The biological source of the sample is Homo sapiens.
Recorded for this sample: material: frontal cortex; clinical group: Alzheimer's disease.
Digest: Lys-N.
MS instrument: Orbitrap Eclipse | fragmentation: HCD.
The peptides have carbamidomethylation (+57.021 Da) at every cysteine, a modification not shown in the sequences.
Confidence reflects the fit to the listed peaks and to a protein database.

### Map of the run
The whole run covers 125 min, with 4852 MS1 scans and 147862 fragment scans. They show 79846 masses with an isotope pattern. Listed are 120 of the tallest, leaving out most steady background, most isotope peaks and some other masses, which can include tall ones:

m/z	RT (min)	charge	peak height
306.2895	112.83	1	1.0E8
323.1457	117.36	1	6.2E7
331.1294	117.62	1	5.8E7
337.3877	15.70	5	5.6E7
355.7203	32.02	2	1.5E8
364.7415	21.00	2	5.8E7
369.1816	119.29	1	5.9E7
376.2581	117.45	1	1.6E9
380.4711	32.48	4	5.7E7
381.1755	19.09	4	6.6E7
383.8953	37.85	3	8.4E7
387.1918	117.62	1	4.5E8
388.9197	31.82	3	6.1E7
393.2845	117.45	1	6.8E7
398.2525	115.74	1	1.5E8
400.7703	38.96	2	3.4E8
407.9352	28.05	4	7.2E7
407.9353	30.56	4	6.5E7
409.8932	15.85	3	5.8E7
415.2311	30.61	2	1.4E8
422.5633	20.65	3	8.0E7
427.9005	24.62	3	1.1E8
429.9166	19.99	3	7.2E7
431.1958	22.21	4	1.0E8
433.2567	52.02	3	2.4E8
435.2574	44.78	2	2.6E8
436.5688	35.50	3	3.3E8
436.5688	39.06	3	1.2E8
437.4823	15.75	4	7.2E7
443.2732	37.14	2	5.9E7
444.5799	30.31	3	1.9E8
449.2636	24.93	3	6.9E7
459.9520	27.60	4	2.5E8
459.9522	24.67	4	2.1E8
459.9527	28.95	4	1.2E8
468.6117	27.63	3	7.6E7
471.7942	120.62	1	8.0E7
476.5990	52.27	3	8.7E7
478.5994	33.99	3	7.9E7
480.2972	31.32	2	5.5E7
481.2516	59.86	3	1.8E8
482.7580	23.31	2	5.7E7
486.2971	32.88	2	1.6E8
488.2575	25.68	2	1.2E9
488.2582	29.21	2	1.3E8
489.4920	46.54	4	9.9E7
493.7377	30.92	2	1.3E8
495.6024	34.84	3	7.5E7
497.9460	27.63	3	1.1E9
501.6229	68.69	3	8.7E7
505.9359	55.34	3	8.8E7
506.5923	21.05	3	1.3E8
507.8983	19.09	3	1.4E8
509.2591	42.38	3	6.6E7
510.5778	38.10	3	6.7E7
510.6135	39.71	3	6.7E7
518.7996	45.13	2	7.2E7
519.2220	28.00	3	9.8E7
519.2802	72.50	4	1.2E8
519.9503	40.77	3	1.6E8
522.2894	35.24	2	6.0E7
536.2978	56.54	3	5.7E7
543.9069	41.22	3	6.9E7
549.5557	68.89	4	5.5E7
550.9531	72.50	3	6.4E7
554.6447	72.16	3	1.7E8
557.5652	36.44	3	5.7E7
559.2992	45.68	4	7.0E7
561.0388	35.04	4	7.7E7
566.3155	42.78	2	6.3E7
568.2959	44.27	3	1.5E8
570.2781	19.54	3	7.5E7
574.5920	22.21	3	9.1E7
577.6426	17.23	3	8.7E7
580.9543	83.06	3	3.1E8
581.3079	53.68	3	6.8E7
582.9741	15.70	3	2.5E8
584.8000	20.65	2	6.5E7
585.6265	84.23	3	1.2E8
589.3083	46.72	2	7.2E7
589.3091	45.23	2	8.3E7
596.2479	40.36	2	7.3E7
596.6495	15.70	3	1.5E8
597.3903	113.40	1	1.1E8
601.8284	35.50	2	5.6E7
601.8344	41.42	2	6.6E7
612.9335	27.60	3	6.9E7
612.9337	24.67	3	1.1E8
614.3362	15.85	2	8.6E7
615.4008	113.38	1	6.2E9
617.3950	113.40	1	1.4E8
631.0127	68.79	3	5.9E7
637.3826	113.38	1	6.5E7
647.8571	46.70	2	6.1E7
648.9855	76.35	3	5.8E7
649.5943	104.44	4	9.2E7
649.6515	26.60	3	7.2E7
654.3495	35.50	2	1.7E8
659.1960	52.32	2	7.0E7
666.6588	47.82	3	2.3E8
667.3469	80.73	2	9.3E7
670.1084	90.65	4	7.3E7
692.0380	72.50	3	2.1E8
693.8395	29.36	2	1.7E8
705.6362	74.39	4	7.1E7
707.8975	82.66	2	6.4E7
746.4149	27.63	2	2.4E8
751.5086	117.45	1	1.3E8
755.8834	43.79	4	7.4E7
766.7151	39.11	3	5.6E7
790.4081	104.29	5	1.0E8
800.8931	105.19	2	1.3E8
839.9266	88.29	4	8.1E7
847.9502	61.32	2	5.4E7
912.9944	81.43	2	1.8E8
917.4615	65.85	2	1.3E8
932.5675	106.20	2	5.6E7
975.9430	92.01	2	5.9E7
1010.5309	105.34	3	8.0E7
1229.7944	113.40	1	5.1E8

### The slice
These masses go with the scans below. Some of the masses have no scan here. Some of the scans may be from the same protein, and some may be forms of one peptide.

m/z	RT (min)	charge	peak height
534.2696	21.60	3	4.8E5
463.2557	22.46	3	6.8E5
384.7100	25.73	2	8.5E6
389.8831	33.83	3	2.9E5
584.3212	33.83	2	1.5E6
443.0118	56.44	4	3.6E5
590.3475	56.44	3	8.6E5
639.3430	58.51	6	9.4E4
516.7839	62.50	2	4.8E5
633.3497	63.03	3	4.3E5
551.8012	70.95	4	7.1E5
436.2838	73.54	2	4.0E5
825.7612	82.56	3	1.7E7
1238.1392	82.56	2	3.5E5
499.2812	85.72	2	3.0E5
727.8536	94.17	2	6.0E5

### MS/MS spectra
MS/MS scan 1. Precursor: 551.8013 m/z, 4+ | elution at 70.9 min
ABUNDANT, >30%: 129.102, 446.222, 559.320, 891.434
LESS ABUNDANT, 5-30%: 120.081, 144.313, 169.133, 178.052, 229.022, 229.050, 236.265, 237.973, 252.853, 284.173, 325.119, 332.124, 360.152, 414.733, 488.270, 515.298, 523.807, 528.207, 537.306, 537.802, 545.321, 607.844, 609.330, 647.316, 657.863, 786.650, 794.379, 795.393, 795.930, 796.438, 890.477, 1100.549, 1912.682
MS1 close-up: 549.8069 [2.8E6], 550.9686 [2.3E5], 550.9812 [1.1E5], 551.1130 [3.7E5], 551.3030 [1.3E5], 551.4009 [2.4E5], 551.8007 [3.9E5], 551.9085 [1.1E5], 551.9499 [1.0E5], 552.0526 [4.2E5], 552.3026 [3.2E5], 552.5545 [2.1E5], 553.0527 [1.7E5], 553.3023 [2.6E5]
Peak identities: 284.173 -> y2, 647.316 -> y5, 794.379 -> y6, 891.434 -> y7, 446.222 -> y7²⁺, 523.807 -> b9²⁺, 559.320 -> b10²⁺, 607.844 -> b11²⁺, 129.102 -> y1-H2O, 515.298 -> b9-NH3²⁺, 360.152 -> internal PFD, 120.081 -> Imm-F
Leading candidate: KVAFRETITAPVPFDFTHK
Confidence: 90%
Protein: Elongation factor G, mitochondrial (GFM1, Q96RP9)

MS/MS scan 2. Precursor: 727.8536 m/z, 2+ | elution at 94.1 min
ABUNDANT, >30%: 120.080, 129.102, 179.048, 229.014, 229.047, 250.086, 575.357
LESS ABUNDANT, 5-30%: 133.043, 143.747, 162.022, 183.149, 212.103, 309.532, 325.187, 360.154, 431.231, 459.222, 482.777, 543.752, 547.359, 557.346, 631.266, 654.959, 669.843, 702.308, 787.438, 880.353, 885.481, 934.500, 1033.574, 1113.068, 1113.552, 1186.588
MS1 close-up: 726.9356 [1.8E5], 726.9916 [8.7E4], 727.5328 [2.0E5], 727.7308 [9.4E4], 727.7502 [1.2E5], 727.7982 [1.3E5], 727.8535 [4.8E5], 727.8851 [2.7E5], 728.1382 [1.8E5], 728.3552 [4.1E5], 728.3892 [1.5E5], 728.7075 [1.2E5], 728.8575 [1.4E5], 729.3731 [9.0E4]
Peak identities: 179.048 -> y1, 250.086 -> y2, 880.353 -> y8, 575.357 -> b5, 787.438 -> b7, 934.500 -> b8, 1033.574 -> b9, 557.346 -> b5-H2O, 547.359 -> a5, 360.154 -> internal PDF, 431.231 -> internal FSVP, 459.222 -> internal VPDF, 120.080 -> Imm-F, 133.043 -> Imm-C(cam)
Leading candidate: KLFSVPDFVGDAC
Confidence: 99%
Protein: Major vault protein (MVP, Q14764)

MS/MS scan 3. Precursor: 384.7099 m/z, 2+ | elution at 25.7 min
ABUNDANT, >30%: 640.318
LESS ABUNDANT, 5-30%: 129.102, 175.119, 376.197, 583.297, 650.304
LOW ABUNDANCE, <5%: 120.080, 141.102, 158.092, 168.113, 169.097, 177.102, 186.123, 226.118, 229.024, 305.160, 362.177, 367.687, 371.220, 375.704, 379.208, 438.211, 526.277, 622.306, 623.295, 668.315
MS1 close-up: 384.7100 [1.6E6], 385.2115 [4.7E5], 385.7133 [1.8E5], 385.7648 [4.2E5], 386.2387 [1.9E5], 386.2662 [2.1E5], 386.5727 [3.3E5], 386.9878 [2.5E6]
Peak identities: 175.119 -> y1, 379.208 -> y3, 526.277 -> y4, 583.297 -> y5, 640.318 -> y6, 186.123 -> b2, 158.092 -> y1-NH3, 305.160 -> y2-NH3, 362.177 -> y3-NH3, 623.295 -> y6-NH3, 168.113 -> b2-H2O, 169.097 -> b2-NH3, 226.118 -> b3-NH3, 375.704 -> prec-H2O²⁺, 376.197 -> prec-NH3²⁺, 120.080 -> Imm-F
Leading candidate: KGGFGFR
Confidence: 99%
Protein: Eukaryotic translation initiation factor 4H (EIF4H, Q15056)

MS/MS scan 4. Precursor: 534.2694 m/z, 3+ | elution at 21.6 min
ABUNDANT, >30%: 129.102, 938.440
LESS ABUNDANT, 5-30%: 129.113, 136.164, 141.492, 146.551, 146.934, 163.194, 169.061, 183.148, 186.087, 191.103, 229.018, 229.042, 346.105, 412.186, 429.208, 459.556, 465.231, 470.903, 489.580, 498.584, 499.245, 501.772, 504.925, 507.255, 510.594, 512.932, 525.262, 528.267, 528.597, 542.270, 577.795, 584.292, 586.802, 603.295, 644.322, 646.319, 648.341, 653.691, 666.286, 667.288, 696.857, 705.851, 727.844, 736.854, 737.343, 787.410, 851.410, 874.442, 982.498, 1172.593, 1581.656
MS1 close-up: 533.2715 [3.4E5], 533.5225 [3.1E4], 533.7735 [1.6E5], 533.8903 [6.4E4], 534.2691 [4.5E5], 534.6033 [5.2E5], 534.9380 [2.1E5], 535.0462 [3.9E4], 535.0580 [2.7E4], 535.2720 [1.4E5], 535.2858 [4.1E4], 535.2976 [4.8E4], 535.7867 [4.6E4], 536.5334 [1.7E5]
Peak identities: 191.103 -> y2, 1172.593 -> y11, 586.802 -> y11²⁺, 644.322 -> y12²⁺, 736.854 -> y14²⁺, 429.208 -> b4, 584.292 -> b11²⁺, 648.341 -> b12²⁺, 705.851 -> b13²⁺, 577.795 -> y11-H2O²⁺, 727.844 -> y14-H2O²⁺, 412.186 -> b4-NH3, 696.857 -> b13-H2O²⁺, 528.267 -> prec-H2O³⁺, 528.597 -> prec-NH3³⁺, 129.113 -> Imm-R
Leading candidate: KGQDPLADRGEKDTA
Confidence: 90%
Protein: Major vault protein (MVP, Q14764)

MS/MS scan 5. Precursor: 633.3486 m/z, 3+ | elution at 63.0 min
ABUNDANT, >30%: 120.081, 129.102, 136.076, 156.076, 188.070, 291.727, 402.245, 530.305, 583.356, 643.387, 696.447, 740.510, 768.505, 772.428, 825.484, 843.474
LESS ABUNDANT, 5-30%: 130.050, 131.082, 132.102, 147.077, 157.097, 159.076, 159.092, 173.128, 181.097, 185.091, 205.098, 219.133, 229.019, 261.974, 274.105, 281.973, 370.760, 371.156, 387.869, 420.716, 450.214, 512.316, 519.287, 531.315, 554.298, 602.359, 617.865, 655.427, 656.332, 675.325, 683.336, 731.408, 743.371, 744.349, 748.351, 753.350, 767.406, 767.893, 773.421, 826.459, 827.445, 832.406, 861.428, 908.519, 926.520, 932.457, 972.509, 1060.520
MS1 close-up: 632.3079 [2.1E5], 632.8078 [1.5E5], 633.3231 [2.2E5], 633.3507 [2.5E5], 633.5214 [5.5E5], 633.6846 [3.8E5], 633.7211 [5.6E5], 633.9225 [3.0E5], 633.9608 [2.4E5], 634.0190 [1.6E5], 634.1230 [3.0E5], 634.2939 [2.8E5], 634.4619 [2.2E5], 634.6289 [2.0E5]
Peak identities: 147.077 -> y1, 402.245 -> y3, 530.305 -> y4, 643.387 -> y5, 772.428 -> y6, 843.474 -> y7, 972.509 -> y8, 512.316 -> b5, 583.356 -> b6, 696.447 -> b7, 825.484 -> b8, 926.520 -> b9, 130.050 -> y1-NH3, 908.519 -> b9-H2O, 519.287 -> b10-H2O²⁺
Leading candidate: KAQALAIETEAELQRVQ
Confidence: 99%
Protein: Major vault protein (MVP, Q14764)

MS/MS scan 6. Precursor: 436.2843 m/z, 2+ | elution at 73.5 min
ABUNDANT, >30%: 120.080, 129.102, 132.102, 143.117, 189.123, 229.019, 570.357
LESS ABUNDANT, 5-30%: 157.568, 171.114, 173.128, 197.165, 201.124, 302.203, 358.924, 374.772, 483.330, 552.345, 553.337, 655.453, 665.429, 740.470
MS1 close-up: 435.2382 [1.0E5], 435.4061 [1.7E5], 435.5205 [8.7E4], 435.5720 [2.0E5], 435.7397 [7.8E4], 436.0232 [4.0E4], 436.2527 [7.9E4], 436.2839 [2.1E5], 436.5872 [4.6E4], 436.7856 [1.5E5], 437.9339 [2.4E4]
Peak identities: 132.102 -> y1, 189.123 -> y2, 302.203 -> y3, 483.330 -> b4, 570.357 -> b5, 740.470 -> b7, 171.114 -> y2-H2O, 552.345 -> b5-H2O, 553.337 -> b5-NH3, 665.429 -> b6-H2O, 173.128 -> internal SL-CO, 201.124 -> internal SL
Leading candidate: KLLQSLGL
Confidence: 99%
Protein: Major vault protein (MVP, Q14764)

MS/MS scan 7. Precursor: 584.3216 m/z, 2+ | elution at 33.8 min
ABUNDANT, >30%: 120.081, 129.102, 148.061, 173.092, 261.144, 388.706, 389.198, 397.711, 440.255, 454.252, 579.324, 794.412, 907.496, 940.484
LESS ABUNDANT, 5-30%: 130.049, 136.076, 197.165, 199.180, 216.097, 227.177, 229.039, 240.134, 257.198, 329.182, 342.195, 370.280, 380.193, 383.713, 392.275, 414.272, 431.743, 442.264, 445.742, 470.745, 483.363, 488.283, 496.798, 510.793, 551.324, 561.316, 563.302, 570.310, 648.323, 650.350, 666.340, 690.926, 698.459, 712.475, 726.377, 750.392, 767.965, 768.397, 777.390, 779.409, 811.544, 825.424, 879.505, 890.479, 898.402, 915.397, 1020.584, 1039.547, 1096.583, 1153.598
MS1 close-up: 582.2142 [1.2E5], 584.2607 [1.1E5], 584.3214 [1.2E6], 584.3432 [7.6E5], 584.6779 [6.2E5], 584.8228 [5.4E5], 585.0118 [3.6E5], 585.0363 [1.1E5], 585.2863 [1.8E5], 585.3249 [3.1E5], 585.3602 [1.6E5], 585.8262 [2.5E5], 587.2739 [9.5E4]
Peak identities: 148.061 -> y1, 261.144 -> y2, 726.377 -> y6, 1039.547 -> y9, 329.182 -> b3, 442.264 -> b4, 579.324 -> b5, 794.412 -> b7, 397.711 -> b7²⁺, 907.496 -> b8, 454.252 -> b8²⁺, 1020.584 -> b9, 510.793 -> b9²⁺, 130.049 -> y1-H2O, 240.134 -> b2-H2O, 561.316 -> b5-H2O, 777.390 -> b7-NH3, 388.706 -> b7-H2O²⁺, 389.198 -> b7-NH3²⁺, 890.479 -> b8-NH3, 445.742 -> b8-NH3²⁺, 414.272 -> a4, 879.505 -> a8, 199.180 -> internal LL-CO, 216.097 -> internal SQ, 227.177 -> internal LL
Leading candidate: KEAIHSQLLE
Confidence: 99%
Protein: Prefoldin subunit 1 (PFDN1, O60925)
Probably mixed in: KKLIGTAVPQRTSPTGP [z=3] - 173.092 -> y2, 257.198 -> b2, 370.280 -> b3, 483.363 -> b4, 712.475 -> b7, 811.544 -> b8, 940.484 -> y9

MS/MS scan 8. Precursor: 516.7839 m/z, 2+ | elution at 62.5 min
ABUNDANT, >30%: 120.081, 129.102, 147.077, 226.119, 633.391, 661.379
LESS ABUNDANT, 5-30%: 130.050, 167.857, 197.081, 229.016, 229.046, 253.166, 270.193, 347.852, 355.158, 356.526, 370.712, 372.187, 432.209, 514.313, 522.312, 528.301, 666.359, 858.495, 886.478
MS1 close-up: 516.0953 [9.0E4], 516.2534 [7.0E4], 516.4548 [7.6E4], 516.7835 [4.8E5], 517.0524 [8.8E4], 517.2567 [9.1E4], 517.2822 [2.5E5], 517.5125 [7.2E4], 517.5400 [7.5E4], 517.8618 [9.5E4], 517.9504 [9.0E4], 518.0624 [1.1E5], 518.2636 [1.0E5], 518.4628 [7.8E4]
Peak identities: none
Leading candidate: not identified

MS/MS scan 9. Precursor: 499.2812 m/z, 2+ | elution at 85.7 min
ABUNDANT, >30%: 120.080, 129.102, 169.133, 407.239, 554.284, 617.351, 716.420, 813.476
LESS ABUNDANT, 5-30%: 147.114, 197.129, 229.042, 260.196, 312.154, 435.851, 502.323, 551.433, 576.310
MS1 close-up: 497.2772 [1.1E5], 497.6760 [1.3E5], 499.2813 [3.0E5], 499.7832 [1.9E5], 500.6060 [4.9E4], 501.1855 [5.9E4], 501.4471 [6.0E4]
Peak identities: 147.114 -> y1, 260.196 -> y2, 502.323 -> y4, 617.351 -> y5, 716.420 -> y6, 813.476 -> y7, 407.239 -> y7²⁺, 129.102 -> y1-H2O, 169.133 -> internal PV-CO, 197.129 -> internal PV, 312.154 -> internal PVD, 554.284 -> internal PVDLE
Leading candidate: (+42.01)-AAPVDLELK
Confidence: 99%
Protein: Prefoldin subunit 1 (PFDN1, O60925)

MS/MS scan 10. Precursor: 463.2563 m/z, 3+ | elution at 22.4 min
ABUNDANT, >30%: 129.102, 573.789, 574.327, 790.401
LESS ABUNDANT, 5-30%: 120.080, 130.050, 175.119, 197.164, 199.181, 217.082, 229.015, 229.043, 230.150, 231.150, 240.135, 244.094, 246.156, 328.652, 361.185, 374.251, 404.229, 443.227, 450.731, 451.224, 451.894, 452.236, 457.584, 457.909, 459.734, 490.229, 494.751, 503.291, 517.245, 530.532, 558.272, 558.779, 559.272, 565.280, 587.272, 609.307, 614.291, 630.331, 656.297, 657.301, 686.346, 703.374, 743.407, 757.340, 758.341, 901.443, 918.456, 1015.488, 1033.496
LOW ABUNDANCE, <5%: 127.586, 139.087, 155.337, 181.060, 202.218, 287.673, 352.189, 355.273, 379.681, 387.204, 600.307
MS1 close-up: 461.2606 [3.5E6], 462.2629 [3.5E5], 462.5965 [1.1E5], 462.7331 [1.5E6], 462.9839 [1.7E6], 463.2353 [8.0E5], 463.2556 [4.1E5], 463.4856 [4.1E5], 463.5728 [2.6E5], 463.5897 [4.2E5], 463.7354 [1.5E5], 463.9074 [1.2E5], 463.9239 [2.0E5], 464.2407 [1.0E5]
Peak identities: 175.119 -> y1, 246.156 -> y2, 374.251 -> y3, 503.291 -> y4, 574.327 -> y5, 287.673 -> y5²⁺, 703.374 -> y6, 352.189 -> y6²⁺, 790.401 -> y7, 918.456 -> y8, 459.734 -> y8²⁺, 1033.496 -> y9, 517.245 -> y9²⁺, 573.789 -> y10²⁺, 630.331 -> y11²⁺, 355.273 -> b3, 686.346 -> y6-NH3, 901.443 -> y8-NH3, 450.731 -> y8-H2O²⁺, 451.224 -> y8-NH3²⁺, 1015.488 -> y9-H2O, 565.280 -> y10-NH3²⁺, 457.584 -> prec-NH3³⁺, 217.082 -> internal SE, 244.094 -> internal DQ
Leading candidate: KILDQSEAEKAR
Confidence: 99%
Protein: Major vault protein (MVP, Q14764)

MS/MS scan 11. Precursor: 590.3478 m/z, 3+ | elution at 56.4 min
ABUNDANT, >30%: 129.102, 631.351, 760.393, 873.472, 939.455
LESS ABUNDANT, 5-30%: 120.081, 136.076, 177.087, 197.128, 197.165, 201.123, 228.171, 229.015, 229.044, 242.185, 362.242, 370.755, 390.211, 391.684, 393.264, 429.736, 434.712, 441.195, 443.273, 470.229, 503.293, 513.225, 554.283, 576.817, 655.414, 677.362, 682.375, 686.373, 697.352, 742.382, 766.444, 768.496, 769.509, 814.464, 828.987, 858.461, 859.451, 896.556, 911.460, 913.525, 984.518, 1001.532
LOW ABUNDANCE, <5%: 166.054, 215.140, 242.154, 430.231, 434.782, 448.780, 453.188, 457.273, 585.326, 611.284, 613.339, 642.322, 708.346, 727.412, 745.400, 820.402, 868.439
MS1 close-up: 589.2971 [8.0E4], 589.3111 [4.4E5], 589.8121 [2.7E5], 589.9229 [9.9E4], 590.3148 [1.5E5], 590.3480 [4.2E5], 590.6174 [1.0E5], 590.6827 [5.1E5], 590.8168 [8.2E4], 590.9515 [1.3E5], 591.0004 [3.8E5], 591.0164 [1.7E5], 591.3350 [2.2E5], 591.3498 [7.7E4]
Peak identities: 390.211 -> y3, 503.293 -> y4, 631.351 -> y5, 760.393 -> y6, 873.472 -> y7, 1001.532 -> y8, 228.171 -> b2, 655.414 -> b6, 768.496 -> b7, 896.556 -> b8, 448.780 -> b8²⁺, 613.339 -> y5-H2O, 742.382 -> y6-H2O, 984.518 -> y8-NH3
Leading candidate: KVKLADIQIEQLNRT
Confidence: 99%
Protein: Prefoldin subunit 1 (PFDN1, O60925)

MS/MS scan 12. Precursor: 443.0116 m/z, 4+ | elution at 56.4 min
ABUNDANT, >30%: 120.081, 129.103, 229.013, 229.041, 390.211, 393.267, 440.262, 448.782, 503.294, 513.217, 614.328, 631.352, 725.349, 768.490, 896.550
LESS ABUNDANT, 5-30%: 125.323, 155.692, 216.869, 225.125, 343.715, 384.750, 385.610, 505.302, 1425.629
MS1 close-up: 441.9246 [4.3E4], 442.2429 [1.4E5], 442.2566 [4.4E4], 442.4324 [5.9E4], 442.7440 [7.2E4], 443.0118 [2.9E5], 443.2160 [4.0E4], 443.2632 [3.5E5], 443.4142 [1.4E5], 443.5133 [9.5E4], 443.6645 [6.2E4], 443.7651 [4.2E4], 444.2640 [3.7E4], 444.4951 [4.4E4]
The same neutral mass as scan 11, in a different charge state and at about the same time. Recurring here: scan 11's b7, b8, b8²⁺, y3, y4 and y5.
Peak identities: 390.211 -> y3, 503.294 -> y4, 631.352 -> y5, 768.490 -> b7, 384.750 -> b7²⁺, 896.550 -> b8, 448.782 -> b8²⁺, 614.328 -> y5-NH3, 440.262 -> b8-NH3²⁺
Leading candidate: KVKLADIQIEQLNRT
Confidence: 90%
Protein: Prefoldin subunit 1 (PFDN1, O60925)

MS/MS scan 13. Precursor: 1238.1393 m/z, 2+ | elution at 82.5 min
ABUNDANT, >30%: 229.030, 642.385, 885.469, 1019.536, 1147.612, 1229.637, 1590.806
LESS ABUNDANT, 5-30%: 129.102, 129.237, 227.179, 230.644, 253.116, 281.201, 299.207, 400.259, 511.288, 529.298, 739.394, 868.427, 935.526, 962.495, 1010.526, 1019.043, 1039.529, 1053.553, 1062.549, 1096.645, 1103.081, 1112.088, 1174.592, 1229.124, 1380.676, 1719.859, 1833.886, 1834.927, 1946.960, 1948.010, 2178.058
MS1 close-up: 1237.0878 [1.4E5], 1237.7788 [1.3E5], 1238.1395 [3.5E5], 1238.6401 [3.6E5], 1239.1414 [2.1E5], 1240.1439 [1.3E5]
Peak identities: 253.116 -> y2, 935.526 -> y8, 1380.676 -> y12, 1590.806 -> y14, 1719.859 -> y15, 1833.886 -> y16, 1946.960 -> y17, 299.207 -> b3, 400.259 -> b4, 529.298 -> b5, 642.385 -> b6, 885.469 -> b8, 962.495 -> b17²⁺, 1019.043 -> b18²⁺, 1062.549 -> b19²⁺, 1112.088 -> b20²⁺, 1147.612 -> b21²⁺, 281.201 -> b3-H2O, 511.288 -> b5-H2O, 739.394 -> b7-NH3, 868.427 -> b8-NH3, 1010.526 -> b18-NH3²⁺, 1053.553 -> b19-H2O²⁺, 1103.081 -> b20-H2O²⁺, 1229.124 -> prec-H2O²⁺, 1229.637 -> prec-NH3²⁺, 1019.536 -> b18²⁺ iso1
Leading candidate: KAVTELNEPLSNEDRNLLSVAY
Confidence: 99%
Protein: 14-3-3 protein eta (YWHAH, Q04917)

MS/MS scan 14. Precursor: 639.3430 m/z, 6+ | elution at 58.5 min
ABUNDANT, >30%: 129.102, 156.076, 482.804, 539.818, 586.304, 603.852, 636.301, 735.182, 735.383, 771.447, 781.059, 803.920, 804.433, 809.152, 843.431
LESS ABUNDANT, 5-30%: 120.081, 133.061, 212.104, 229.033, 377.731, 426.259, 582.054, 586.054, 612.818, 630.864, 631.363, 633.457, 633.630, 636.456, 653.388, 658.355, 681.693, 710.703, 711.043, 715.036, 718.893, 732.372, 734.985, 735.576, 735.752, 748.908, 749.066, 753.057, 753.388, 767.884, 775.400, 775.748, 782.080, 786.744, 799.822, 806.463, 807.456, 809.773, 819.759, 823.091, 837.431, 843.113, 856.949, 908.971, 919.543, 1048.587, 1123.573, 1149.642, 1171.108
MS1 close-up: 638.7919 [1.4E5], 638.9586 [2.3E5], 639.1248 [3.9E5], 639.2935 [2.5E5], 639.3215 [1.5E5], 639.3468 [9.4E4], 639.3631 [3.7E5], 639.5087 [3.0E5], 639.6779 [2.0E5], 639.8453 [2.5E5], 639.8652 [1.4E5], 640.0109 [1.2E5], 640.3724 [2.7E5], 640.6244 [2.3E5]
Peak identities: 681.693 -> y18³⁺, 710.703 -> y19³⁺, 1171.108 -> y21²⁺, 781.059 -> y21³⁺, 377.731 -> b7²⁺, 426.259 -> b8²⁺, 482.804 -> b9²⁺, 539.818 -> b10²⁺, 603.852 -> b11²⁺, 653.388 -> b12²⁺, 120.081 -> Imm-F, 711.043 -> y19³⁺ iso1
Leading candidate: KPRTVATPLNQVANPNSAIFGGARPREEVVQKEQE
Confidence: 90%
Protein: Eukaryotic translation initiation factor 4H (EIF4H, Q15056)

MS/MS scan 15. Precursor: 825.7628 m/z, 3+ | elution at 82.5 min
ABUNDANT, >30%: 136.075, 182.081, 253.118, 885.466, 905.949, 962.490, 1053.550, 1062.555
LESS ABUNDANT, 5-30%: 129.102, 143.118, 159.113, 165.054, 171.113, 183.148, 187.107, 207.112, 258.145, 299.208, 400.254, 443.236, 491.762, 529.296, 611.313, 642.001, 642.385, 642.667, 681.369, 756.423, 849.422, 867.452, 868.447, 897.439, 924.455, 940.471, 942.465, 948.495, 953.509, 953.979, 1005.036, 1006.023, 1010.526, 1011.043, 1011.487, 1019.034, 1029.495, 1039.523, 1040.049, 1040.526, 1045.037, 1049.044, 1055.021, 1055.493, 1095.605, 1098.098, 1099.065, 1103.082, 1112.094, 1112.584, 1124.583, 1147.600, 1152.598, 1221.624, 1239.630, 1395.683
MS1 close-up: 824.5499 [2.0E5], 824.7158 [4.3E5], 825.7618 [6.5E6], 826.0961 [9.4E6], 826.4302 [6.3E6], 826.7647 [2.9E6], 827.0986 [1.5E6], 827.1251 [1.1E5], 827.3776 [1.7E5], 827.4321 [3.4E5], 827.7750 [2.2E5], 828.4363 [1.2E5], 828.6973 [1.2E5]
Same neutral mass as scan 13, at another charge and at about the same time. Recurring here: that scan's b5, b6, b8, b17²⁺, b18²⁺, b19²⁺, b21²⁺ and y2.
Peak identities: 182.081 -> y1, 253.118 -> y2, 299.208 -> b3, 400.254 -> b4, 529.296 -> b5, 642.385 -> b6, 756.423 -> b7, 885.466 -> b8, 443.236 -> b8²⁺, 491.762 -> b9²⁺, 1095.605 -> b10, 905.949 -> b16²⁺, 962.490 -> b17²⁺, 1019.034 -> b18²⁺, 1062.555 -> b19²⁺, 1147.600 -> b21²⁺, 867.452 -> b8-H2O, 868.447 -> b8-NH3, 897.439 -> b16-NH3²⁺, 953.979 -> b17-NH3²⁺, 1010.526 -> b18-NH3²⁺, 1053.550 -> b19-H2O²⁺, 1103.082 -> b20-H2O²⁺, 143.118 -> internal AV-CO, 159.113 -> internal SV-CO, 171.113 -> internal AV, 187.107 -> internal SV, 258.145 -> internal SVA, 136.075 -> Imm-Y
Leading candidate: KAVTELNEPLSNEDRNLLSVAY
Confidence: 99%
Protein: 14-3-3 protein eta (YWHAH, Q04917)

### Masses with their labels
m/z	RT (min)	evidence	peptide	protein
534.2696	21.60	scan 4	KGQDPLADRGEKDTA	MVP
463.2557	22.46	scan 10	KILDQSEAEKAR	MVP
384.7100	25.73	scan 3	KGGFGFR	EIF4H
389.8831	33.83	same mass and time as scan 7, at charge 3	KEAIHSQLLE	PFDN1
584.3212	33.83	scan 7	KEAIHSQLLE	PFDN1
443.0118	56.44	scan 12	KVKLADIQIEQLNRT	PFDN1
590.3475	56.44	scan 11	KVKLADIQIEQLNRT	PFDN1
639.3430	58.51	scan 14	KPRTVATPLNQVANPNSAIFGGARPREEVVQKEQE	EIF4H
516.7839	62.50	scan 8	no label	-
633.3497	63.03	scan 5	KAQALAIETEAELQRVQ	MVP
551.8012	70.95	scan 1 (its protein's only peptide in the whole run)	KVAFRETITAPVPFDFTHK	GFM1 (rests on one peptide)
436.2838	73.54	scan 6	KLLQSLGL	MVP
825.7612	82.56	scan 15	KAVTELNEPLSNEDRNLLSVAY	YWHAH
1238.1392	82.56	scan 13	KAVTELNEPLSNEDRNLLSVAY	YWHAH
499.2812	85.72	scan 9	(+42.01)-AAPVDLELK	PFDN1
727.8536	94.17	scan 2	KLFSVPDFVGDAC	MVP

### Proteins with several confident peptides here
- Scans 2, 4, 5, 6 and 10: 5 peptides of Major vault protein (MVP, Q14764). These scans cover residues 429-443, 560-572, 692-703, 747-763 and 820-827 of its 893 residues.
- Scans 3 and 14: 2 peptides of Eukaryotic translation initiation factor 4H (EIF4H, Q15056). These scans cover residues 123-129 and 214-248 of its 248 residues.
- Scans 7, 9, 11 and 12: 3 peptides of Prefoldin subunit 1 (PFDN1, O60925). These scans cover residues 2-10, 26-40 and 73-82 of its 122 residues.